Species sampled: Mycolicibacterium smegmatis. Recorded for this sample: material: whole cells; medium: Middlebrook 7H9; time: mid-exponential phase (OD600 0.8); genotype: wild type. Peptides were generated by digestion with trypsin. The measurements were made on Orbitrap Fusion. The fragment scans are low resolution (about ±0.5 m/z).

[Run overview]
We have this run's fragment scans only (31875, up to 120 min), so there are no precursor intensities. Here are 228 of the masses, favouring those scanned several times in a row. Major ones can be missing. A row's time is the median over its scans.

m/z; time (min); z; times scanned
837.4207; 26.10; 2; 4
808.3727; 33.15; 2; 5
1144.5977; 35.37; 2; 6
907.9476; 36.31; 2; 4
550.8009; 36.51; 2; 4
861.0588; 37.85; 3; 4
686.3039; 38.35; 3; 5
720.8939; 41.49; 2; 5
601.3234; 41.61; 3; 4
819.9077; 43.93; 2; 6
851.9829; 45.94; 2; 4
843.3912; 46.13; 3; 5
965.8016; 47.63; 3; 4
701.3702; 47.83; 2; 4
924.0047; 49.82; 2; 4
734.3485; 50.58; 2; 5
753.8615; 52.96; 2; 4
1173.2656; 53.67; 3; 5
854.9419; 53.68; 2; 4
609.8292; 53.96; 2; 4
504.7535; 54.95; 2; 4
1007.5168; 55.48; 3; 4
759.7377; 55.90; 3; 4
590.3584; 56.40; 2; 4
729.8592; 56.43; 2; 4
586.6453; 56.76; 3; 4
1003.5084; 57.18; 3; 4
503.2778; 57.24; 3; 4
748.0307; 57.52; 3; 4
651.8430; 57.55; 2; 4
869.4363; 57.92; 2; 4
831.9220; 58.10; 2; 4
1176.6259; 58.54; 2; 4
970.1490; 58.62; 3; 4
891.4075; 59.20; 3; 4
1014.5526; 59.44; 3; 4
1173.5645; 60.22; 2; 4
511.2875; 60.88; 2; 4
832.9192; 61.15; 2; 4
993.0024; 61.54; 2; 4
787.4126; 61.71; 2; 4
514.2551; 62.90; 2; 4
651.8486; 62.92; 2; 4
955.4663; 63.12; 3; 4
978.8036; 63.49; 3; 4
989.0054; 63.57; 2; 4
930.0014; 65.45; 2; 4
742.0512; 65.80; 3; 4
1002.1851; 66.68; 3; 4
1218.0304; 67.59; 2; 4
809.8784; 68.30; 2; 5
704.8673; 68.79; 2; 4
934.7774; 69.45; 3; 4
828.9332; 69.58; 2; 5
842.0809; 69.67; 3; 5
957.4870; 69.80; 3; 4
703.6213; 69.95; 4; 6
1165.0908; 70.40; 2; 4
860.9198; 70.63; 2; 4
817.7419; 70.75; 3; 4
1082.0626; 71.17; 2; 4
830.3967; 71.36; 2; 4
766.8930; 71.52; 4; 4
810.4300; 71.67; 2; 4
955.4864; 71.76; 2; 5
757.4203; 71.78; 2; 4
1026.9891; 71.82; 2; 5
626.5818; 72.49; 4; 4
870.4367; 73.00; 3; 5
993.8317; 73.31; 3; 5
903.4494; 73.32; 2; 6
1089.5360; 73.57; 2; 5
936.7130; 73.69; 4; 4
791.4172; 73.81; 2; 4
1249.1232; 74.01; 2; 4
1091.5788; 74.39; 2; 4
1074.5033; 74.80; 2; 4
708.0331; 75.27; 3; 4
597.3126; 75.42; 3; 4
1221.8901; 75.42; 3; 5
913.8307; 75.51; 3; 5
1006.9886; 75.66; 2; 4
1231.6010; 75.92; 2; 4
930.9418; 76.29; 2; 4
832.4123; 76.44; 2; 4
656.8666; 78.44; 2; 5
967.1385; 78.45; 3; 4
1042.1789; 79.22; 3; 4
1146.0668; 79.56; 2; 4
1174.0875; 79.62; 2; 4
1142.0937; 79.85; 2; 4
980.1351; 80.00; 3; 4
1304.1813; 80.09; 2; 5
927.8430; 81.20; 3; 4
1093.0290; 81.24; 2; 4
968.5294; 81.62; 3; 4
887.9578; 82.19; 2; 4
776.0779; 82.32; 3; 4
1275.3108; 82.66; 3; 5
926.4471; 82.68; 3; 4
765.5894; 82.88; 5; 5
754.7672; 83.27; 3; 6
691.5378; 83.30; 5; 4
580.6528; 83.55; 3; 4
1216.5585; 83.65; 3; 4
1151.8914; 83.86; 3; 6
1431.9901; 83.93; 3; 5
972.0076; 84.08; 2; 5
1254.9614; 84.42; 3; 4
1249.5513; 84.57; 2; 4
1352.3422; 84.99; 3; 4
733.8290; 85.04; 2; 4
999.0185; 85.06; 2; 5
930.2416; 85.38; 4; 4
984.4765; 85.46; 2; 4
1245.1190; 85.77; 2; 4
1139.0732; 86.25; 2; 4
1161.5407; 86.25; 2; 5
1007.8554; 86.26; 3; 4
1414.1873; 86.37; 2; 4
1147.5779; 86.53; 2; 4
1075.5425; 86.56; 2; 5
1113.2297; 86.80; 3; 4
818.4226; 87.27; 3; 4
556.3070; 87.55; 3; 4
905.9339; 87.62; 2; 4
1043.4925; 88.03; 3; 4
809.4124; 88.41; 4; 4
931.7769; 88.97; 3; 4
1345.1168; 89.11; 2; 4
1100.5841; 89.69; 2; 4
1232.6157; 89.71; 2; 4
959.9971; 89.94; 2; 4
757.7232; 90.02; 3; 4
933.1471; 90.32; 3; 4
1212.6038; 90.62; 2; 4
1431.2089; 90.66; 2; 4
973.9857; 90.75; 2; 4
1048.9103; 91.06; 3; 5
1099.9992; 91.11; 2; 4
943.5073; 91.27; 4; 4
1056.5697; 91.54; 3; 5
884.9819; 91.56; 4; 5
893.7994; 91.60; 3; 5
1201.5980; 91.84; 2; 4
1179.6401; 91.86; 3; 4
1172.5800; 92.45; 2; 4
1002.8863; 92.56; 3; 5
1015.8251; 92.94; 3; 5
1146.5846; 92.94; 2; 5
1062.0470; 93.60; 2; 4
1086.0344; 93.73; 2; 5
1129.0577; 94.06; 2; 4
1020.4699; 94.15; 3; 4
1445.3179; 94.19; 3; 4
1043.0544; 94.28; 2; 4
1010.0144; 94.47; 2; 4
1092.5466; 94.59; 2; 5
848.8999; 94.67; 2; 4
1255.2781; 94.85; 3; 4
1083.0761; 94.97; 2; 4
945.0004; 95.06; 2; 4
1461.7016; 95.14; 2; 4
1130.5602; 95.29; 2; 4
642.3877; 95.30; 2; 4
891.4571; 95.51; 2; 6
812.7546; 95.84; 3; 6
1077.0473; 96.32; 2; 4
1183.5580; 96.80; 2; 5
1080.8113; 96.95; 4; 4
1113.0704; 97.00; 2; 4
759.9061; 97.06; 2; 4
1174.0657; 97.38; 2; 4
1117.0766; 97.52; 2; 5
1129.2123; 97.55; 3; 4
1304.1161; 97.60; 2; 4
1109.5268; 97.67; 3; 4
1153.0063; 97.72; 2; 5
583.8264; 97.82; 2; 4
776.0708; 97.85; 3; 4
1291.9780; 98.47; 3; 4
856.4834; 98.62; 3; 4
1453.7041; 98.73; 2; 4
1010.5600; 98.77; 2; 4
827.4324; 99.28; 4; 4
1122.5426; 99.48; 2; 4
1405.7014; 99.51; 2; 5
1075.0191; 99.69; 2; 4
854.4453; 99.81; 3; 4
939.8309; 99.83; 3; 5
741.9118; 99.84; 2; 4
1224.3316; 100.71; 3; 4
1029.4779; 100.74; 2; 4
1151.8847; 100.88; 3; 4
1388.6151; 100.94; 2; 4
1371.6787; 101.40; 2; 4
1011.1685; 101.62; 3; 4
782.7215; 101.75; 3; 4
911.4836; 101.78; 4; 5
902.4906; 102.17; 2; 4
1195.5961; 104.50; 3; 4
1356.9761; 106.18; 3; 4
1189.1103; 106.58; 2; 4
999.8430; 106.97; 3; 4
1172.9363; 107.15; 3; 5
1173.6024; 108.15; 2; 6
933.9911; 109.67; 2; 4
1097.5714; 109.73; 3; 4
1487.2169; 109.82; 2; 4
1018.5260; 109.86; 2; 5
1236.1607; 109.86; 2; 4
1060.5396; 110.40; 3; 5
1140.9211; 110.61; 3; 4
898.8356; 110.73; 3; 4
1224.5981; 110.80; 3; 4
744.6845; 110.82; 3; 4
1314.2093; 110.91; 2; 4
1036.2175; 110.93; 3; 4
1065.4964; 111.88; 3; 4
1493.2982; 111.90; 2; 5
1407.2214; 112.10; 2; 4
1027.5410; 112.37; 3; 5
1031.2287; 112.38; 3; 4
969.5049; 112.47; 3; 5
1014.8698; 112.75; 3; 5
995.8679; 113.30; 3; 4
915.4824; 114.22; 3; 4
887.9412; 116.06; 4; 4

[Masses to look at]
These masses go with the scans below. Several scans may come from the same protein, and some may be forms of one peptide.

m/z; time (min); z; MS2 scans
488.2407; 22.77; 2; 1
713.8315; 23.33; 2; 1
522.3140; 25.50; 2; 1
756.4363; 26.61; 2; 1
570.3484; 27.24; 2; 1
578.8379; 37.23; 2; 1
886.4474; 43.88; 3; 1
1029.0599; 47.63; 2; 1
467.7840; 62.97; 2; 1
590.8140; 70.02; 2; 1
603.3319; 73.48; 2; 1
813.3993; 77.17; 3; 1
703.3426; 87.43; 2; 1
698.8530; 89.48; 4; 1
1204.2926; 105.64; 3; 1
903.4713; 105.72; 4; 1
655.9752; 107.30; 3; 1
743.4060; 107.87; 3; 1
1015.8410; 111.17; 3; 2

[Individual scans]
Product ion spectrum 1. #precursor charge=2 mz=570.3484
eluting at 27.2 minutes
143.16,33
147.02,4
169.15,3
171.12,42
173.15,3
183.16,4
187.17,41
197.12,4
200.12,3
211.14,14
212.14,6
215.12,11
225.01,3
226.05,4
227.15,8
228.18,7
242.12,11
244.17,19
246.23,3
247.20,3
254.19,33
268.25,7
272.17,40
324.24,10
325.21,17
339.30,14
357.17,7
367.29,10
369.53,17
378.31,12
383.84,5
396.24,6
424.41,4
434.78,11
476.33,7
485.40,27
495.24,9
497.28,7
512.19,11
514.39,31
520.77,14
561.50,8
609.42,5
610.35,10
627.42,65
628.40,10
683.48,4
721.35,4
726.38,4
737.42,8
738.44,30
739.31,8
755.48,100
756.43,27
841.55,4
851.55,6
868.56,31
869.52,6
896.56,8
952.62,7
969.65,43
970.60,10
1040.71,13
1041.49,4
Leading candidate: VATIQLNRPK (almost certain, 99%)
Ions assigned:
143.16,33 a2+
147.02,4 y1+
169.15,3 none
171.12,42 b2+
173.15,3 none
183.16,4 none
187.17,41 none
197.12,4 none
200.12,3 none
211.14,14 none
212.14,6 none
215.12,11 none
225.01,3 none
226.05,4 none
227.15,8 y2-NH3+
228.18,7 none
242.12,11 none
244.17,19 y2+ or a3+
246.23,3 none
247.20,3 none
254.19,33 b3-H2O+
268.25,7 none
272.17,40 b3+
324.24,10 none
325.21,17 none
339.30,14 none
357.17,7 none
367.29,10 b4-H2O+
369.53,17 none
378.31,12 y6++
383.84,5 none
396.24,6 none
424.41,4 none
434.78,11 y7++
476.33,7 none
485.40,27 y8++ or a5+
495.24,9 b5-H2O+
497.28,7 none
512.19,11 none
514.39,31 y4+
520.77,14 y9++
561.50,8 p-H2O++
609.42,5 none
610.35,10 y5-NH3+
627.42,65 y5+
628.40,10 y5+ M+1
683.48,4 none
721.35,4 none
726.38,4 none
737.42,8 none
738.44,30 y6-NH3+
739.31,8 y6-NH3+ M+1
755.48,100 y6+
756.43,27 y6+ M+1
841.55,4 none
851.55,6 y7-NH3+
868.56,31 y7+
869.52,6 y7+ M+1
896.56,8 b8+
952.62,7 y8-NH3+
969.65,43 y8+
970.60,10 y8+ M+1
1040.71,13 y9+
1041.49,4 none

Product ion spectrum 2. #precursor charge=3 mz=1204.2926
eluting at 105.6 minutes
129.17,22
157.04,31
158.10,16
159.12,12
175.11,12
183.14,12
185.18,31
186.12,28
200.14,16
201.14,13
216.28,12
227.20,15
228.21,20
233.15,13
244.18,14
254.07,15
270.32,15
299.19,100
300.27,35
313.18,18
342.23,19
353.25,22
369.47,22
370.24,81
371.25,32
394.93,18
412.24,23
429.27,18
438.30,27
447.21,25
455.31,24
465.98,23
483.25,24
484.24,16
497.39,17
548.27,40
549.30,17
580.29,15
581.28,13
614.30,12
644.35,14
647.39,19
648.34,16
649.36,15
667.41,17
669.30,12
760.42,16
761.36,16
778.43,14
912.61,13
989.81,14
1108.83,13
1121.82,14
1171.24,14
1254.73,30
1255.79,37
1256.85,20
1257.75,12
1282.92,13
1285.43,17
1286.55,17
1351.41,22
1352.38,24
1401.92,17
Leading candidate: ALNALNSQVMTEVTAAAAELDKDPGVGAIIVTGNEK (highly likely, 90%)
Ions assigned:
129.17,22 y1-H2O+
157.04,31 a2+
158.10,16 none
159.12,12 none
175.11,12 none
183.14,12 none
185.18,31 b2+
186.12,28 none
200.14,16 none
201.14,13 none
216.28,12 none
227.20,15 none
228.21,20 none
233.15,13 none
244.18,14 none
254.07,15 none
270.32,15 none
299.19,100 b3+
300.27,35 none
313.18,18 none
342.23,19 a4+
353.25,22 b4-NH3+
369.47,22 none
370.24,81 b4+
371.25,32 none
394.93,18 none
412.24,23 none
429.27,18 y4-H2O+
438.30,27 none
447.21,25 y4+
455.31,24 a5+
465.98,23 none
483.25,24 b5+
484.24,16 none
497.39,17 none
548.27,40 y5+
549.30,17 y5+ M+1
580.29,15 b6-NH3+
581.28,13 none
614.30,12 none
644.35,14 none
647.39,19 y6+
648.34,16 none
649.36,15 none
667.41,17 none
669.30,12 none
760.42,16 y7+
761.36,16 none
778.43,14 none
912.61,13 none
989.81,14 none
1108.83,13 none
1121.82,14 b22++
1171.24,14 none
1254.73,30 y13+
1255.79,37 none
1256.85,20 none
1257.75,12 none
1282.92,13 none
1285.43,17 y26++
1286.55,17 none
1351.41,22 none
1352.38,24 none
1401.92,17 none

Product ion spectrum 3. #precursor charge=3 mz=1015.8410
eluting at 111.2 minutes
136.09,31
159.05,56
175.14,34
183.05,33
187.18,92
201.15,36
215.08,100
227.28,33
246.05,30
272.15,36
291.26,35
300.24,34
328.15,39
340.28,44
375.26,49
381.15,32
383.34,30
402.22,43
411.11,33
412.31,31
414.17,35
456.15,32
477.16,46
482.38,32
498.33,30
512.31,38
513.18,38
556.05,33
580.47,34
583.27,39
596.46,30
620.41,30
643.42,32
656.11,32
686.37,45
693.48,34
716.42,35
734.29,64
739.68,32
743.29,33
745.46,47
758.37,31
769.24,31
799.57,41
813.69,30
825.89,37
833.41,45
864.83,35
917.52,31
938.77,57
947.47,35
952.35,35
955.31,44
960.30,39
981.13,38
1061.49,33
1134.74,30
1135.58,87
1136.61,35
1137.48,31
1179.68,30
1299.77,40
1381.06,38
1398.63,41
Leading candidate: DVVDPELGINVVDLGLVYGMNVEQGESGK (highly likely, 90%)
Ions assigned:
136.09,31 imm. Y
159.05,56 none
175.14,34 none
183.05,33 none
187.18,92 a2+
201.15,36 none
215.08,100 b2+
227.28,33 none
246.05,30 none
272.15,36 none
291.26,35 y3+
300.24,34 none
328.15,39 none
340.28,44 none
375.26,49 none
381.15,32 none
383.34,30 none
402.22,43 none
411.11,33 none
412.31,31 none
414.17,35 none
456.15,32 none
477.16,46 y5+
482.38,32 none
498.33,30 none
512.31,38 none
513.18,38 none
556.05,33 none
580.47,34 none
583.27,39 none
596.46,30 none
620.41,30 none
643.42,32 none
656.11,32 none
686.37,45 none
693.48,34 none
716.42,35 none
734.29,64 y7+
739.68,32 none
743.29,33 none
745.46,47 none
758.37,31 none
769.24,31 none
799.57,41 none
813.69,30 none
825.89,37 none
833.41,45 y8+
864.83,35 none
917.52,31 none
938.77,57 none
947.47,35 y9+
952.35,35 none
955.31,44 none
960.30,39 none
981.13,38 none
1061.49,33 none
1134.74,30 b11-NH3+
1135.58,87 y11+
1136.61,35 y11+ M+1
1137.48,31 none
1179.68,30 none
1299.77,40 none
1381.06,38 none
1398.63,41 none

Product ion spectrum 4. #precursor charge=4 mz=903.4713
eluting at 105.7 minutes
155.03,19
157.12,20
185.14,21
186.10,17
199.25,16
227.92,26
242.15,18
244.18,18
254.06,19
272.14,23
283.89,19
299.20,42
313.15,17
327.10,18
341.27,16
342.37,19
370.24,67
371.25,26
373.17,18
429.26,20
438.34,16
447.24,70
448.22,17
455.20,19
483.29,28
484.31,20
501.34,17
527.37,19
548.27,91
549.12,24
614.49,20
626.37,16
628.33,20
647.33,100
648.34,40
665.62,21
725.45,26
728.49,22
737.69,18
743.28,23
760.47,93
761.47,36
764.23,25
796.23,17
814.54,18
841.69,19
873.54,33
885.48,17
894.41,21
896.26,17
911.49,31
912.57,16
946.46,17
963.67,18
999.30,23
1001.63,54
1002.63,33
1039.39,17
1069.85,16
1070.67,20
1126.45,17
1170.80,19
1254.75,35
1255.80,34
Same neutral mass as scan 2, at another charge and at about the same time. Recurring here: scan 2's b3+, b4+, b5+, y4+, y5+, y6+, y7+ and y13+.
Leading candidate: ALNALNSQVMTEVTAAAAELDKDPGVGAIIVTGNEK (highly likely, 90%)
Ions assigned:
155.03,19 none
157.12,20 a2+
185.14,21 b2+
186.10,17 none
199.25,16 none
227.92,26 none
242.15,18 none
244.18,18 none
254.06,19 none
272.14,23 none
283.89,19 none
299.20,42 b3+
313.15,17 none
327.10,18 none
341.27,16 none
342.37,19 none
370.24,67 b4+
371.25,26 none
373.17,18 y3-NH3+
429.26,20 y4-H2O+
438.34,16 none
447.24,70 y4+
448.22,17 y4+ M+1
455.20,19 none
483.29,28 b5+
484.31,20 none
501.34,17 y10++
527.37,19 none
548.27,91 y5+
549.12,24 y5+ M+1
614.49,20 none
626.37,16 none
628.33,20 none
647.33,100 y6+
648.34,40 y6+ M+1
665.62,21 none
725.45,26 none
728.49,22 none
737.69,18 none
743.28,23 none
760.47,93 y7+
761.47,36 y7+ M+1
764.23,25 none
796.23,17 none
814.54,18 none
841.69,19 none
873.54,33 y8+
885.48,17 none
894.41,21 none
896.26,17 none
911.49,31 b9+
912.57,16 b9+ M+1
946.46,17 none
963.67,18 y19++
999.30,23 y20++
1001.63,54 y10+
1002.63,33 y10+ M+1
1039.39,17 none
1069.85,16 none
1070.67,20 none
1126.45,17 none
1170.80,19 none
1254.75,35 y13+
1255.80,34 y13+ M+1

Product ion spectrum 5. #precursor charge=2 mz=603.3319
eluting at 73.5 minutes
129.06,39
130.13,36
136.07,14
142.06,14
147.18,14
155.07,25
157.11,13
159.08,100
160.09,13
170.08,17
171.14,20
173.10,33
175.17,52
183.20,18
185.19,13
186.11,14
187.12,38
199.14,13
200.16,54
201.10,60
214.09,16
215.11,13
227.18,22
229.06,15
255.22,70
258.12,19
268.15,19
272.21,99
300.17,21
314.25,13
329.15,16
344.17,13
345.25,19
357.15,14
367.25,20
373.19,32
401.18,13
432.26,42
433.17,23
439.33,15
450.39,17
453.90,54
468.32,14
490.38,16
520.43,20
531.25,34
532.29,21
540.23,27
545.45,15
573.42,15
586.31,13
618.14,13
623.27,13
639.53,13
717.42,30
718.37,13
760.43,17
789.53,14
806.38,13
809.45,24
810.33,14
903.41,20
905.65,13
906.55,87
Leading candidate: WLPGLVTYEK (almost certain, 99%)
Ions assigned:
129.06,39 y1-H2O+
130.13,36 none
136.07,14 imm. Y
142.06,14 none
147.18,14 y1+
155.07,25 none
157.11,13 none
159.08,100 none
160.09,13 none
170.08,17 none
171.14,20 none
173.10,33 none
175.17,52 none
183.20,18 none
185.19,13 none
186.11,14 none
187.12,38 none
199.14,13 none
200.16,54 none
201.10,60 none
214.09,16 none
215.11,13 none
227.18,22 none
229.06,15 none
255.22,70 none
258.12,19 y2-H2O+
268.15,19 none
272.21,99 a2+
300.17,21 b2+
314.25,13 none
329.15,16 none
344.17,13 none
345.25,19 none
357.15,14 none
367.25,20 none
373.19,32 none
401.18,13 none
432.26,42 none
433.17,23 none
439.33,15 y3+
450.39,17 none
453.90,54 y8++
468.32,14 none
490.38,16 none
520.43,20 none
531.25,34 none
532.29,21 none
540.23,27 y4+
545.45,15 none
573.42,15 none
586.31,13 none
618.14,13 none
623.27,13 none
639.53,13 none
717.42,30 none
718.37,13 none
760.43,17 none
789.53,14 none
806.38,13 none
809.45,24 y7+
810.33,14 y7+ M+1
903.41,20 none
905.65,13 none
906.55,87 y8+

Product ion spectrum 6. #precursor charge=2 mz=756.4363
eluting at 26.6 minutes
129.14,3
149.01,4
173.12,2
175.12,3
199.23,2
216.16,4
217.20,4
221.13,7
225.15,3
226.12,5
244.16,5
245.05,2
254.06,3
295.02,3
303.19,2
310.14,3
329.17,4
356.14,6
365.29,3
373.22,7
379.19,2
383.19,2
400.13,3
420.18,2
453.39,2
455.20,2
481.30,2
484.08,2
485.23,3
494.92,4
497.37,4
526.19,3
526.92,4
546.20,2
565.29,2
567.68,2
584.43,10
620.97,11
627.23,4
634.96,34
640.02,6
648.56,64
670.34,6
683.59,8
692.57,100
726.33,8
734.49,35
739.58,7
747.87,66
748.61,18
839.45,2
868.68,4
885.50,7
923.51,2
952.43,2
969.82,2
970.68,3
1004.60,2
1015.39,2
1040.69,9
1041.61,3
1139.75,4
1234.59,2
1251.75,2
Leading candidate: TDRVATIQLNRPK (almost certain, 99%)
Ions assigned:
129.14,3 y1-H2O+
149.01,4 none
173.12,2 none
175.12,3 none
199.23,2 b2-H2O+
216.16,4 none
217.20,4 none
221.13,7 none
225.15,3 none
226.12,5 y2-H2O+
244.16,5 y2+
245.05,2 none
254.06,3 none
295.02,3 none
303.19,2 none
310.14,3 none
329.17,4 none
356.14,6 b3-NH3+
365.29,3 none
373.22,7 b3+
379.19,2 none
383.19,2 y3-NH3+
400.13,3 none
420.18,2 none
453.39,2 none
455.20,2 b4-NH3+
481.30,2 none
484.08,2 none
485.23,3 none
494.92,4 none
497.37,4 y4-NH3+
526.19,3 none
526.92,4 none
546.20,2 none
565.29,2 none
567.68,2 none
584.43,10 none
620.97,11 none
627.23,4 none
634.96,34 b11++
640.02,6 none
648.56,64 y11++
670.34,6 none
683.59,8 none
692.57,100 none
726.33,8 none
734.49,35 none
739.58,7 b7-H2O+
747.87,66 p-H2O++
748.61,18 none
839.45,2 none
868.68,4 none
885.50,7 b8+
923.51,2 none
952.43,2 none
969.82,2 none
970.68,3 none
1004.60,2 none
1015.39,2 none
1040.69,9 y9+
1041.61,3 y9+ M+1
1139.75,4 y10+
1234.59,2 none
1251.75,2 b11-NH3+

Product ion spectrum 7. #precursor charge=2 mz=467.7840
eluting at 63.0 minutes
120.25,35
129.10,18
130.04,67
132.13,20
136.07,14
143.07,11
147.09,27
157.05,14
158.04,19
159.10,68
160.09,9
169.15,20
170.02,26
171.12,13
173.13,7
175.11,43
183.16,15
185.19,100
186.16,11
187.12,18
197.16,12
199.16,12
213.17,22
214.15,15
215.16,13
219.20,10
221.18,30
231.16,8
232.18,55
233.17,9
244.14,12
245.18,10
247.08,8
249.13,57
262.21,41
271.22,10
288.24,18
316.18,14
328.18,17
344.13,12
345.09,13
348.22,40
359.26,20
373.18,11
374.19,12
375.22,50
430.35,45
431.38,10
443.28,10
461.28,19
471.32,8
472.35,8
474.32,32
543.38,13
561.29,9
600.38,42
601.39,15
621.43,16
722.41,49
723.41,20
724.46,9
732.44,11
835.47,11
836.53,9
Leading candidate: VLTFVLDK (almost certain, 99%)
Ions assigned:
120.25,35 imm. F
129.10,18 y1-H2O+
130.04,67 y1-NH3+
132.13,20 none
136.07,14 none
143.07,11 none
147.09,27 y1+
157.05,14 none
158.04,19 none
159.10,68 none
160.09,9 none
169.15,20 none
170.02,26 none
171.12,13 none
173.13,7 none
175.11,43 none
183.16,15 none
185.19,100 a2+
186.16,11 none
187.12,18 none
197.16,12 none
199.16,12 none
213.17,22 b2+
214.15,15 none
215.16,13 none
219.20,10 none
221.18,30 none
231.16,8 b4++
232.18,55 none
233.17,9 none
244.14,12 y2-H2O+
245.18,10 none
247.08,8 none
249.13,57 none
262.21,41 y2+
271.22,10 none
288.24,18 none
316.18,14 none
328.18,17 none
344.13,12 none
345.09,13 none
348.22,40 none
359.26,20 none
373.18,11 none
374.19,12 none
375.22,50 y3+
430.35,45 none
431.38,10 none
443.28,10 b4-H2O+
461.28,19 b4+
471.32,8 none
472.35,8 none
474.32,32 y4+
543.38,13 none
561.29,9 none
600.38,42 none
601.39,15 none
621.43,16 y5+
722.41,49 y6+
723.41,20 y6+ M+1
724.46,9 none
732.44,11 none
835.47,11 y7+
836.53,9 none

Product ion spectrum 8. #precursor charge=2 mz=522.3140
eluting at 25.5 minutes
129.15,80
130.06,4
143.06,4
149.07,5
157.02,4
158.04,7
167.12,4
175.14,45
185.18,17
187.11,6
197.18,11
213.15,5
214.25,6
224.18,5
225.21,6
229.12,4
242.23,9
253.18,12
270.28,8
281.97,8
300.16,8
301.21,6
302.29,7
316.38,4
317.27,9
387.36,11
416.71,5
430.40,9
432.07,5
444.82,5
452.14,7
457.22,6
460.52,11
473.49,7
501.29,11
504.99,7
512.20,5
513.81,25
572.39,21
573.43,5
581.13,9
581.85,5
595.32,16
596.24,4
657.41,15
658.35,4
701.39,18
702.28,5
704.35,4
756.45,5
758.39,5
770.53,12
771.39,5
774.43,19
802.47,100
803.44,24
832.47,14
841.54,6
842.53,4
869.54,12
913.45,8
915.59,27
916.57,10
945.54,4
Leading candidate: KITEAALAAR (almost certain, 99%)
Ions assigned:
129.15,80 none
130.06,4 none
143.06,4 none
149.07,5 none
157.02,4 none
158.04,7 y1-NH3+
167.12,4 none
175.14,45 y1+
185.18,17 none
187.11,6 none
197.18,11 none
213.15,5 none
214.25,6 a2+
224.18,5 b2-H2O+
225.21,6 b2-NH3+
229.12,4 y2-NH3+
242.23,9 b2+
253.18,12 none
270.28,8 none
281.97,8 none
300.16,8 y3-NH3+
301.21,6 none
302.29,7 none
316.38,4 none
317.27,9 y3+
387.36,11 none
416.71,5 none
430.40,9 y4+
432.07,5 none
444.82,5 none
452.14,7 none
457.22,6 none
460.52,11 none
473.49,7 none
501.29,11 y5+
504.99,7 none
512.20,5 none
513.81,25 none
572.39,21 y6+
573.43,5 y6+ M+1
581.13,9 none
581.85,5 none
595.32,16 none
596.24,4 none
657.41,15 none
658.35,4 none
701.39,18 y7+
702.28,5 y7+ M+1
704.35,4 none
756.45,5 none
758.39,5 none
770.53,12 a8+
771.39,5 none
774.43,19 none
802.47,100 y8+
803.44,24 y8+ M+1
832.47,14 none
841.54,6 a9+
842.53,4 none
869.54,12 b9+
913.45,8 none
915.59,27 y9+
916.57,10 y9+ M+1
945.54,4 none

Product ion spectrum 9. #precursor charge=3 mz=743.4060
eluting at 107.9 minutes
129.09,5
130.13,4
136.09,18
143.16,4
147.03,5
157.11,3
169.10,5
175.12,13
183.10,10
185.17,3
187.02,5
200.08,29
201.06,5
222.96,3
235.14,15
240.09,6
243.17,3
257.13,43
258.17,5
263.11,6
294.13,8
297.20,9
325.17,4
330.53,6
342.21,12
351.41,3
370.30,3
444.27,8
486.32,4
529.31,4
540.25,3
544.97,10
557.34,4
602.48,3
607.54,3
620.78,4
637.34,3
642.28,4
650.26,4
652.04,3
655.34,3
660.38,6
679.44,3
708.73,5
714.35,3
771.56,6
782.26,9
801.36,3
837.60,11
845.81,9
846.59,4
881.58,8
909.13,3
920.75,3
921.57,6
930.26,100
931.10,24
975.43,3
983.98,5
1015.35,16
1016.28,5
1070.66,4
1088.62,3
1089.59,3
Leading candidate: AQGIPAQFLVDILSDLRTDR (almost certain, 99%)
Ions assigned:
129.09,5 none
130.13,4 none
136.09,18 none
143.16,4 none
147.03,5 none
157.11,3 y1-H2O+
169.10,5 none
175.12,13 y1+
183.10,10 b2-NH3+
185.17,3 none
187.02,5 none
200.08,29 b2+
201.06,5 none
222.96,3 none
235.14,15 none
240.09,6 b3-NH3+
243.17,3 none
257.13,43 b3+
258.17,5 none
263.11,6 none
294.13,8 none
297.20,9 none
325.17,4 none
330.53,6 none
342.21,12 a4+
351.41,3 none
370.30,3 b4+
444.27,8 none
486.32,4 none
529.31,4 y4-H2O+
540.25,3 none
544.97,10 y9++
557.34,4 none
602.48,3 y10++
607.54,3 none
620.78,4 none
637.34,3 none
642.28,4 none
650.26,4 none
652.04,3 none
655.34,3 none
660.38,6 y5+
679.44,3 none
708.73,5 none
714.35,3 none
771.56,6 none
782.26,9 y13++
801.36,3 none
837.60,11 none
845.81,9 y14++
846.59,4 none
881.58,8 y15++
909.13,3 none
920.75,3 none
921.57,6 none
930.26,100 y16++
931.10,24 none
975.43,3 y8+
983.98,5 none
1015.35,16 y18++
1016.28,5 none
1070.66,4 none
1088.62,3 y9+
1089.59,3 y9+ M+1

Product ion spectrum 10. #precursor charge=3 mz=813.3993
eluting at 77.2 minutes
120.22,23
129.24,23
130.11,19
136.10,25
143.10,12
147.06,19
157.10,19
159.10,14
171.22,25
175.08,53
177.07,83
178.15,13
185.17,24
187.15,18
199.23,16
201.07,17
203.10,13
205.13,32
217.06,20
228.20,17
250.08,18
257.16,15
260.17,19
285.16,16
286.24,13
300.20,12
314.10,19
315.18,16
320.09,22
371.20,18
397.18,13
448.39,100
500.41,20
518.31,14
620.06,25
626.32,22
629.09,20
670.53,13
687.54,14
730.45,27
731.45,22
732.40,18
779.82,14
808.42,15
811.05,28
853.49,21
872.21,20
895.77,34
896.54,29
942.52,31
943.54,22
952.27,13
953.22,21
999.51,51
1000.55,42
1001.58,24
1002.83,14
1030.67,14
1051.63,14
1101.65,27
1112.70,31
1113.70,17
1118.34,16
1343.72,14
Leading candidate: GFDSEIGLNYTELGPDGGRAELK (highly likely, 90%)
Ions assigned:
120.22,23 imm. F
129.24,23 none
130.11,19 none
136.10,25 imm. Y
143.10,12 none
147.06,19 y1+
157.10,19 none
159.10,14 none
171.22,25 none
175.08,53 none
177.07,83 a2+
178.15,13 none
185.17,24 none
187.15,18 b2-H2O+
199.23,16 none
201.07,17 none
203.10,13 none
205.13,32 b2+
217.06,20 none
228.20,17 none
250.08,18 none
257.16,15 none
260.17,19 y2+
285.16,16 none
286.24,13 none
300.20,12 none
314.10,19 none
315.18,16 none
320.09,22 b3+
371.20,18 y3-H2O+
397.18,13 none
448.39,100 y13+++
500.41,20 y10++
518.31,14 none
620.06,25 none
626.32,22 none
629.09,20 none
670.53,13 none
687.54,14 none
730.45,27 y7+
731.45,22 none
732.40,18 none
779.82,14 none
808.42,15 none
811.05,28 none
853.49,21 none
872.21,20 none
895.77,34 y17++
896.54,29 none
942.52,31 y9+
943.54,22 y9+ M+1
952.27,13 y18++
953.22,21 none
999.51,51 y10+
1000.55,42 none
1001.58,24 none
1002.83,14 none
1030.67,14 none
1051.63,14 none
1101.65,27 none
1112.70,31 y11+
1113.70,17 y11+ M+1
1118.34,16 none
1343.72,14 none

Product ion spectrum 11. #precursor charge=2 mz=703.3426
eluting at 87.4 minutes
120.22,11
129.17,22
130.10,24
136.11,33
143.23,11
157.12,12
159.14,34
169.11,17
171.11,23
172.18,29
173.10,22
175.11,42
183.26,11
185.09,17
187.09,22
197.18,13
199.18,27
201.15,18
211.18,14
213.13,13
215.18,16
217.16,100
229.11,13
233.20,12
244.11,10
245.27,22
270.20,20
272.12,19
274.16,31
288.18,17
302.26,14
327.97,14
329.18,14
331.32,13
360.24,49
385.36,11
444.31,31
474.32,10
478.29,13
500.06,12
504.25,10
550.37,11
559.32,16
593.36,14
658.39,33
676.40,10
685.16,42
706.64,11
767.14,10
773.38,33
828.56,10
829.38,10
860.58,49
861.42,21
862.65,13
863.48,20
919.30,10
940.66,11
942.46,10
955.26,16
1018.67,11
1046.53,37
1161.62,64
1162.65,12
Leading candidate: MLDWSDVDVAVR (almost certain, 99%)
Ions assigned:
120.22,11 none
129.17,22 none
130.10,24 none
136.11,33 none
143.23,11 none
157.12,12 y1-H2O+
159.14,34 imm. W
169.11,17 none
171.11,23 none
172.18,29 none
173.10,22 none
175.11,42 y1+
183.26,11 none
185.09,17 none
187.09,22 none
197.18,13 none
199.18,27 none
201.15,18 none
211.18,14 none
213.13,13 none
215.18,16 none
217.16,100 a2+
229.11,13 none
233.20,12 none
244.11,10 none
245.27,22 b2+
270.20,20 none
272.12,19 none
274.16,31 y2+
288.18,17 none
302.26,14 none
327.97,14 none
329.18,14 none
331.32,13 none
360.24,49 b3+
385.36,11 none
444.31,31 y4+
474.32,10 none
478.29,13 none
500.06,12 none
504.25,10 none
550.37,11 none
559.32,16 y5+
593.36,14 none
658.39,33 y6+
676.40,10 none
685.16,42 none
706.64,11 none
767.14,10 none
773.38,33 y7+
828.56,10 none
829.38,10 b7-H2O+
860.58,49 y8+
861.42,21 y8+ M+1
862.65,13 none
863.48,20 none
919.30,10 none
940.66,11 none
942.46,10 none
955.26,16 none
1018.67,11 none
1046.53,37 y9+
1161.62,64 y10+
1162.65,12 y10+ M+1

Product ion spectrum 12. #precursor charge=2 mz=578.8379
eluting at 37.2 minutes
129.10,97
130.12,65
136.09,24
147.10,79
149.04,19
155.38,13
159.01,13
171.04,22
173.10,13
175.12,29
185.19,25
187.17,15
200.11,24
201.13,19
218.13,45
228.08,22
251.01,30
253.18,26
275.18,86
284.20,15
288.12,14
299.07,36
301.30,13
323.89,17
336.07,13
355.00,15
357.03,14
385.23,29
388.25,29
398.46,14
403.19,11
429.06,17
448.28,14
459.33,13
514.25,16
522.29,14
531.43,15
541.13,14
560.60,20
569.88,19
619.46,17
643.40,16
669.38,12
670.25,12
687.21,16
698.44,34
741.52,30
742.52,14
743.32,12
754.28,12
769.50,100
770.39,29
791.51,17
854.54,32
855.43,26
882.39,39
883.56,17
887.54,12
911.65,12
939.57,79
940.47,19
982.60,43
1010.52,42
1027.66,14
Leading candidate: LRDELAALGAK (almost certain, 99%)
Ions assigned:
129.10,97 y1-H2O+
130.12,65 none
136.09,24 none
147.10,79 y1+
149.04,19 none
155.38,13 none
159.01,13 none
171.04,22 none
173.10,13 none
175.12,29 none
185.19,25 none
187.17,15 none
200.11,24 y2-H2O+
201.13,19 none
218.13,45 y2+
228.08,22 none
251.01,30 none
253.18,26 b2-NH3+
275.18,86 y3+
284.20,15 none
288.12,14 none
299.07,36 none
301.30,13 none
323.89,17 none
336.07,13 none
355.00,15 none
357.03,14 none
385.23,29 b3+
388.25,29 y4+
398.46,14 none
403.19,11 none
429.06,17 none
448.28,14 none
459.33,13 y5+
514.25,16 b4+
522.29,14 y10++
531.43,15 none
541.13,14 none
560.60,20 none
569.88,19 p-H2O++
619.46,17 none
643.40,16 y7+
669.38,12 none
670.25,12 none
687.21,16 none
698.44,34 b6+
741.52,30 none
742.52,14 none
743.32,12 none
754.28,12 none
769.50,100 b7+
770.39,29 b7+ M+1
791.51,17 none
854.54,32 none
855.43,26 none
882.39,39 b8+
883.56,17 b8+ M+1
887.54,12 y9+
911.65,12 none
939.57,79 b9+
940.47,19 b9+ M+1
982.60,43 none
1010.52,42 b10+
1027.66,14 none

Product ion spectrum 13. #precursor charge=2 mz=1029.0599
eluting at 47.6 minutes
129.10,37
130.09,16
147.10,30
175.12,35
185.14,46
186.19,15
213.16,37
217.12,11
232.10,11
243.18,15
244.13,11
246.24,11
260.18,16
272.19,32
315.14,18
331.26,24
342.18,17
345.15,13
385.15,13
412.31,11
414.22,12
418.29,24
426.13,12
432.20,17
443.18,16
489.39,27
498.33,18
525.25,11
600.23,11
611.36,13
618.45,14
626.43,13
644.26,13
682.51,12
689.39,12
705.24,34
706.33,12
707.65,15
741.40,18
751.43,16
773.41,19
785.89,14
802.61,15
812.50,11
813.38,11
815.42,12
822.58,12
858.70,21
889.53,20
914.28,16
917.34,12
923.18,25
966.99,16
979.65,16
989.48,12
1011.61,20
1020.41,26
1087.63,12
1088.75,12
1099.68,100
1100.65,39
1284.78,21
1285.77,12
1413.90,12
Leading candidate: VIESSQEGKPISLAEASAIK (almost certain, 99%)
Ions assigned:
129.10,37 y1-H2O+
130.09,16 none
147.10,30 y1+
175.12,35 none
185.14,46 a2+
186.19,15 none
213.16,37 b2+
217.12,11 none
232.10,11 none
243.18,15 y2-NH3+
244.13,11 none
246.24,11 none
260.18,16 y2+
272.19,32 none
315.14,18 none
331.26,24 y3+
342.18,17 b3+
345.15,13 none
385.15,13 none
412.31,11 none
414.22,12 none
418.29,24 y4+
426.13,12 none
432.20,17 none
443.18,16 none
489.39,27 y5+
498.33,18 b5-H2O+
525.25,11 none
600.23,11 none
611.36,13 none
618.45,14 y6+
626.43,13 b6-H2O+
644.26,13 b6+
682.51,12 none
689.39,12 y7+
705.24,34 none
706.33,12 none
707.65,15 y14++
741.40,18 none
751.43,16 none
773.41,19 b7+
785.89,14 none
802.61,15 y8+
812.50,11 b8-H2O+
813.38,11 none
815.42,12 none
822.58,12 none
858.70,21 y17++
889.53,20 y9+
914.28,16 none
917.34,12 none
923.18,25 y18++
966.99,16 none
979.65,16 y19++
989.48,12 none
1011.61,20 none
1020.41,26 none
1087.63,12 none
1088.75,12 none
1099.68,100 y11+
1100.65,39 y11+ M+1
1284.78,21 y13+
1285.77,12 y13+ M+1
1413.90,12 y14+

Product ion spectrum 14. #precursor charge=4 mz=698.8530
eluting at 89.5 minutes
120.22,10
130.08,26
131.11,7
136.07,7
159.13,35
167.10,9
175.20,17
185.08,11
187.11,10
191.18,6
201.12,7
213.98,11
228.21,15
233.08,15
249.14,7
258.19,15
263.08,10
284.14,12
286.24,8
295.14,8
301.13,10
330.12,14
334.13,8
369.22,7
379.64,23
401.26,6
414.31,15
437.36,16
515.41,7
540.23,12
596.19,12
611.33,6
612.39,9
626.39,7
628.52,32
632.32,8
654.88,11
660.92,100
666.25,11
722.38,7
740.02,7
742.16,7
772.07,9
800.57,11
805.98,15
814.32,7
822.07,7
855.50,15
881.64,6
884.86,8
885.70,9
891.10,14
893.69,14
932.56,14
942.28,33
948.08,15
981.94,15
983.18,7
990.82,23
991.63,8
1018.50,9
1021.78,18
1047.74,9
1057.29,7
Leading candidate: INWVWNPPWGPDKITDDGREQLR (almost certain, 99%)
Ions assigned:
120.22,10 none
130.08,26 none
131.11,7 none
136.07,7 none
159.13,35 imm. W
167.10,9 none
175.20,17 y1+
185.08,11 none
187.11,10 none
191.18,6 none
201.12,7 none
213.98,11 none
228.21,15 b2+
233.08,15 none
249.14,7 none
258.19,15 none
263.08,10 none
284.14,12 none
286.24,8 none
295.14,8 none
301.13,10 none
330.12,14 none
334.13,8 none
369.22,7 none
379.64,23 none
401.26,6 none
414.31,15 b3+
437.36,16 y7++
515.41,7 none
540.23,12 none
596.19,12 y15+++
611.33,6 none
612.39,9 none
626.39,7 none
628.52,32 y16+++
632.32,8 none
654.88,11 none
660.92,100 y17+++
666.25,11 y11++
722.38,7 none
740.02,7 none
742.16,7 none
772.07,9 y13++
800.57,11 y14++
805.98,15 none
814.32,7 none
822.07,7 none
855.50,15 y7-H2O+
881.64,6 none
884.86,8 none
885.70,9 none
891.10,14 none
893.69,14 y15++
932.56,14 none
942.28,33 y16++
948.08,15 none
981.94,15 none
983.18,7 none
990.82,23 y17++
991.63,8 none
1018.50,9 none
1021.78,18 none
1047.74,9 y18++
1057.29,7 none

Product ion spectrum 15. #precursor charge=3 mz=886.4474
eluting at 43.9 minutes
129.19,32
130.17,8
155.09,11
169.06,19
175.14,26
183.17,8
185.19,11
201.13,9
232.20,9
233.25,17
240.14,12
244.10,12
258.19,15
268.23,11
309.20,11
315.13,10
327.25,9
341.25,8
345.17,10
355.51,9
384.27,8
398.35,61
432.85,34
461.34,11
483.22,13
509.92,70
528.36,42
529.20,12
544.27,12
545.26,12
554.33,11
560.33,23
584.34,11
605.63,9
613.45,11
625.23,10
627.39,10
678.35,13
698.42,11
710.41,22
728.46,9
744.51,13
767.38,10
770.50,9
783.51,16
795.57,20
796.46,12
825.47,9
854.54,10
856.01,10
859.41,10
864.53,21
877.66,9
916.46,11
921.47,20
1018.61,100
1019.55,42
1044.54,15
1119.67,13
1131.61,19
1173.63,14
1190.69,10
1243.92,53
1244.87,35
Leading candidate: EQGGEAAKPSGVAGDLATPGPGPGPNAVR (highly likely, 90%)
Ions assigned:
129.19,32 none
130.17,8 none
155.09,11 none
169.06,19 none
175.14,26 y1+
183.17,8 none
185.19,11 none
201.13,9 none
232.20,9 none
233.25,17 none
240.14,12 b2-H2O+
244.10,12 none
258.19,15 b2+
268.23,11 none
309.20,11 none
315.13,10 b3+
327.25,9 y3-H2O+
341.25,8 none
345.17,10 y3+
355.51,9 none
384.27,8 y8++
398.35,61 none
432.85,34 y9++
461.34,11 y10++
483.22,13 b5-H2O+
509.92,70 y11++
528.36,42 none
529.20,12 none
544.27,12 a6+
545.26,12 none
554.33,11 b6-H2O+
560.33,23 y12++
584.34,11 none
605.63,9 none
613.45,11 y6+
625.23,10 none
627.39,10 none
678.35,13 none
698.42,11 none
710.41,22 y7+
728.46,9 none
744.51,13 none
767.38,10 y8+
770.50,9 none
783.51,16 none
795.57,20 none
796.46,12 none
825.47,9 none
854.54,10 none
856.01,10 none
859.41,10 none
864.53,21 y9+
877.66,9 none
916.46,11 none
921.47,20 y10+
1018.61,100 y11+
1019.55,42 y11+ M+1
1044.54,15 none
1119.67,13 y12+
1131.61,19 none
1173.63,14 y13-NH3+
1190.69,10 y13+
1243.92,53 none
1244.87,35 none

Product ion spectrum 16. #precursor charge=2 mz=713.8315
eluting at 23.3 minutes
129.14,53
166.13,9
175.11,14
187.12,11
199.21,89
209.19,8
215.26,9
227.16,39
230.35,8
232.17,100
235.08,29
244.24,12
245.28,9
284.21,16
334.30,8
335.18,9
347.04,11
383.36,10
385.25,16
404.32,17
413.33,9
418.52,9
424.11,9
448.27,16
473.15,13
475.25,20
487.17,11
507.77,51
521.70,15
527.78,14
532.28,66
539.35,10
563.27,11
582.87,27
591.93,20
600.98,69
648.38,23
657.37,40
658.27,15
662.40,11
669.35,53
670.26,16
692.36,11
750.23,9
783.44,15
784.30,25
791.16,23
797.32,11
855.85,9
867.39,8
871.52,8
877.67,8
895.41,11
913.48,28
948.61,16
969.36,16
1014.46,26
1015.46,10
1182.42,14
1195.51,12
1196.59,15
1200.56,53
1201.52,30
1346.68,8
Leading candidate: LLGETEDHGAGDGR (almost certain, 99%)
Ions assigned:
129.14,53 none
166.13,9 none
175.11,14 y1+
187.12,11 none
199.21,89 a2+
209.19,8 b2-H2O+
215.26,9 none
227.16,39 b2+
230.35,8 none
232.17,100 y2+
235.08,29 none
244.24,12 none
245.28,9 none
284.21,16 b3+
334.30,8 none
335.18,9 y7++
347.04,11 none
383.36,10 none
385.25,16 a4+
404.32,17 y4+
413.33,9 b4+
418.52,9 none
424.11,9 none
448.27,16 b8++ or y9-H2O++
473.15,13 none
475.25,20 y5+
487.17,11 none
507.77,51 y10++
521.70,15 none
527.78,14 none
532.28,66 y6+
539.35,10 none
563.27,11 none
582.87,27 none
591.93,20 y12-H2O++
600.98,69 y12++
648.38,23 none
657.37,40 y13++
658.27,15 none
662.40,11 none
669.35,53 y7+
670.26,16 y7+ M+1
692.36,11 none
750.23,9 none
783.44,15 none
784.30,25 y8+
791.16,23 none
797.32,11 none
855.85,9 none
867.39,8 a8+
871.52,8 none
877.67,8 none
895.41,11 b8+
913.48,28 y9+
948.61,16 none
969.36,16 none
1014.46,26 y10+
1015.46,10 y10+ M+1
1182.42,14 none
1195.51,12 b12+
1196.59,15 none
1200.56,53 y12+
1201.52,30 y12+ M+1
1346.68,8 none

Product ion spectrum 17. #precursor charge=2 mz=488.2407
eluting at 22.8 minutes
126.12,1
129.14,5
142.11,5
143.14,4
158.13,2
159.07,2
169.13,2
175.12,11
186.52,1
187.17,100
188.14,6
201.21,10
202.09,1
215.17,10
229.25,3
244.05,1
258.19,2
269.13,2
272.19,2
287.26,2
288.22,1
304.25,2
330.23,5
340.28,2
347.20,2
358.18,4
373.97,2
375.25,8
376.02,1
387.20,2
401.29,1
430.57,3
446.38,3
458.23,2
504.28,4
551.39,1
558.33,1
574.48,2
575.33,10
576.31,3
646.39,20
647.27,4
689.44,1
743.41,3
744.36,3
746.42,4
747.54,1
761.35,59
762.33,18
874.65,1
Leading candidate: TIDAAEAER (almost certain, 99%)
Ions assigned:
126.12,1 none
129.14,5 none
142.11,5 none
143.14,4 none
158.13,2 y1-NH3+
159.07,2 none
169.13,2 none
175.12,11 y1+
186.52,1 none
187.17,100 a2+
188.14,6 none
201.21,10 none
202.09,1 none
215.17,10 b2+
229.25,3 none
244.05,1 none
258.19,2 none
269.13,2 none
272.19,2 none
287.26,2 y2-NH3+
288.22,1 none
304.25,2 none
330.23,5 b3+
340.28,2 none
347.20,2 none
358.18,4 y3-NH3+
373.97,2 none
375.25,8 y3+
376.02,1 none
387.20,2 none
401.29,1 b4+
430.57,3 none
446.38,3 none
458.23,2 none
504.28,4 y4+
551.39,1 none
558.33,1 none
574.48,2 none
575.33,10 y5+
576.31,3 y5+ M+1
646.39,20 y6+
647.27,4 y6+ M+1
689.44,1 none
743.41,3 y7-H2O+
744.36,3 none
746.42,4 none
747.54,1 none
761.35,59 y7+
762.33,18 y7+ M+1
874.65,1 none

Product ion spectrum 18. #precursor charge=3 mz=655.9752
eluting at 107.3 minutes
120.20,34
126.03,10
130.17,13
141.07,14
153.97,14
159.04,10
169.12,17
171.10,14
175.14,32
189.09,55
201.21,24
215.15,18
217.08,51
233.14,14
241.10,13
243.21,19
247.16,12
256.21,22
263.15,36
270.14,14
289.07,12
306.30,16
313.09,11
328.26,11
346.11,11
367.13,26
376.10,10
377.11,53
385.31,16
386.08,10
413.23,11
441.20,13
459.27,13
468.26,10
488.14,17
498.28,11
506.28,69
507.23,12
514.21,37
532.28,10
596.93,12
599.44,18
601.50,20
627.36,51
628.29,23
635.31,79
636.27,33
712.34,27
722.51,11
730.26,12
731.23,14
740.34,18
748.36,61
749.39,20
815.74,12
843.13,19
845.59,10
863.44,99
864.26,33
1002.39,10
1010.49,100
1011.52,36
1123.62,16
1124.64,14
Leading candidate: SEPASEELLFDIEEAMR (almost certain, 99%)
Ions assigned:
120.20,34 imm. F
126.03,10 none
130.17,13 none
141.07,14 none
153.97,14 none
159.04,10 none
169.12,17 none
171.10,14 none
175.14,32 y1+
189.09,55 a2+
201.21,24 none
215.15,18 none
217.08,51 b2+
233.14,14 none
241.10,13 none
243.21,19 none
247.16,12 none
256.21,22 none
263.15,36 none
270.14,14 none
289.07,12 none
306.30,16 y2+
313.09,11 none
328.26,11 none
346.11,11 none
367.13,26 b4-H2O+
376.10,10 none
377.11,53 y3+
385.31,16 b4+
386.08,10 none
413.23,11 b8-H2O++
441.20,13 none
459.27,13 none
468.26,10 none
488.14,17 none
498.28,11 none
506.28,69 y4+
507.23,12 y4+ M+1
514.21,37 none
532.28,10 none
596.93,12 none
599.44,18 none
601.50,20 none
627.36,51 none
628.29,23 none
635.31,79 y5+
636.27,33 y5+ M+1
712.34,27 b7-H2O+
722.51,11 none
730.26,12 b7+
731.23,14 none
740.34,18 none
748.36,61 y6+
749.39,20 y6+ M+1
815.74,12 none
843.13,19 none
845.59,10 none
863.44,99 y7+
864.26,33 y7+ M+1
1002.39,10 none
1010.49,100 y8+
1011.52,36 y8+ M+1
1123.62,16 y9+
1124.64,14 y9+ M+1

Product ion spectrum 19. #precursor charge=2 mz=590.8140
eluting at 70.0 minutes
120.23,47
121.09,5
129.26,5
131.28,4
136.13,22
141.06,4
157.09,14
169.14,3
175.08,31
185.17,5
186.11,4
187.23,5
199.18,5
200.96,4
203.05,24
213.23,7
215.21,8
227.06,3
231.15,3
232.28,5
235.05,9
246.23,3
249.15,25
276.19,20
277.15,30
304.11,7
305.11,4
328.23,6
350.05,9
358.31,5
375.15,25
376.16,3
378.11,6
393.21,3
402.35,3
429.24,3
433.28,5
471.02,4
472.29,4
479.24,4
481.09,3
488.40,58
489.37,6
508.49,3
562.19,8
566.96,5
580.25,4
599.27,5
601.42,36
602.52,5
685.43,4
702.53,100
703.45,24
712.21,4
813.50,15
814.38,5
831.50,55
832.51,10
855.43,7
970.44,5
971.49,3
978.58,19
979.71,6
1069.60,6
Leading candidate: SDFETILVTR (almost certain, 99%)
Ions assigned:
120.23,47 imm. F
121.09,5 none
129.26,5 none
131.28,4 none
136.13,22 none
141.06,4 none
157.09,14 y1-H2O+
169.14,3 none
175.08,31 a2+ or y1+
185.17,5 b2-H2O+
186.11,4 none
187.23,5 none
199.18,5 none
200.96,4 none
203.05,24 b2+
213.23,7 none
215.21,8 none
227.06,3 none
231.15,3 none
232.28,5 none
235.05,9 none
246.23,3 none
249.15,25 none
276.19,20 y2+
277.15,30 none
304.11,7 none
305.11,4 none
328.23,6 none
350.05,9 b3+
358.31,5 y3-NH3+
375.15,25 y3+
376.16,3 y3+ M+1
378.11,6 none
393.21,3 none
402.35,3 none
429.24,3 none
433.28,5 none
471.02,4 none
472.29,4 none
479.24,4 b4+
481.09,3 none
488.40,58 y4+
489.37,6 y4+ M+1
508.49,3 none
562.19,8 b5-H2O+
566.96,5 none
580.25,4 b5+
599.27,5 none
601.42,36 y5+
602.52,5 y5+ M+1
685.43,4 y6-NH3+
702.53,100 y6+
703.45,24 y6+ M+1
712.21,4 none
813.50,15 y7-H2O+
814.38,5 none
831.50,55 y7+
832.51,10 y7+ M+1
855.43,7 none
970.44,5 none
971.49,3 none
978.58,19 y8+
979.71,6 y8+ M+1
1069.60,6 none

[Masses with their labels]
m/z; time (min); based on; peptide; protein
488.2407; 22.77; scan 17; TIDAAEAER; Probable enoyl-CoA hydratase echA8 (A0R2Y5)
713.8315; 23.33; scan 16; LLGETEDHGAGDGR; Acyl-CoA dehydrogenase (A0QYT7)
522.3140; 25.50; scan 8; KITEAALAAR; Isoflavone reductase (A0QXQ2)
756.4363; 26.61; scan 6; TDRVATIQLNRPK; Probable enoyl-CoA hydratase echA8 (A0R2Y5)
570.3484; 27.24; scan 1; VATIQLNRPK; Probable enoyl-CoA hydratase echA8 (A0R2Y5)
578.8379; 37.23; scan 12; LRDELAALGAK; Isoflavone reductase (A0QXQ2)
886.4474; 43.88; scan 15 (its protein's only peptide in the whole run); EQGGEAAKPSGVAGDLATPGPGPGPNAVR; Transcriptional regulator, CdaR family (I7G509) (rests on one peptide)
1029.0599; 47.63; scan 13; VIESSQEGKPISLAEASAIK; Acyl-CoA dehydrogenase (A0QYT7)
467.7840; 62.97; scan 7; VLTFVLDK; Acyl-CoA dehydrogenase (A0QYT7)
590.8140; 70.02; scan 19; SDFETILVTR; Probable enoyl-CoA hydratase echA8 (A0R2Y5)
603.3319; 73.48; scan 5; WLPGLVTYEK; Acyl-CoA dehydrogenase (A0QYT7)
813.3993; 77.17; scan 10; GFDSEIGLNYTELGPDGGRAELK; Thioesterase superfamily protein (I7GA35)
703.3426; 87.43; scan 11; MLDWSDVDVAVR; Acyl-CoA dehydrogenase (A0QYT7)
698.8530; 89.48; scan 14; INWVWNPPWGPDKITDDGREQLR; Metal-sulfur cluster biosynthetic enzyme (I7G1B3)
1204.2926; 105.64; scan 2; ALNALNSQVMTEVTAAAAELDKDPGVGAIIVTGNEK; Probable enoyl-CoA hydratase echA8 (A0R2Y5)
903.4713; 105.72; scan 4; ALNALNSQVMTEVTAAAAELDKDPGVGAIIVTGNEK; Probable enoyl-CoA hydratase echA8 (A0R2Y5)
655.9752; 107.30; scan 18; SEPASEELLFDIEEAMR; Metal-sulfur cluster biosynthetic enzyme (I7G1B3)
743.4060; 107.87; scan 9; AQGIPAQFLVDILSDLRTDR; Rrf2 family protein (Putative transcriptional regulator) (A0R237)
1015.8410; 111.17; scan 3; DVVDPELGINVVDLGLVYGMNVEQGESGK; Metal-sulfur cluster biosynthetic enzyme (I7G1B3)

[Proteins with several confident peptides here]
- Scans 1, 2, 4, 6, 17 and 19: 5 peptides of Probable enoyl-CoA hydratase echA8 (MSMEG_5277, A0R2Y5). These scans cover residues 2-60 and 165-173 of its 258 residues.
- Scans 3, 14 and 18: 3 peptides of Metal-sulfur cluster biosynthetic enzyme (MSMEI_3048, I7G1B3). These scans cover residues 2-47 and 85-107 of its 113 residues.
- Scans 5, 7, 11, 13 and 16: 5 peptides of Acyl-CoA dehydrogenase (MSMEG_3783, A0QYT7). These scans cover residues 2-13, 131-140, 207-214, 250-263 and 333-352 of its 411 residues.
- Scans 8 and 12: 2 peptides of Isoflavone reductase (MSMEG_3384, A0QXQ2). These scans cover residues 52-62 and 101-110 of its 309 residues.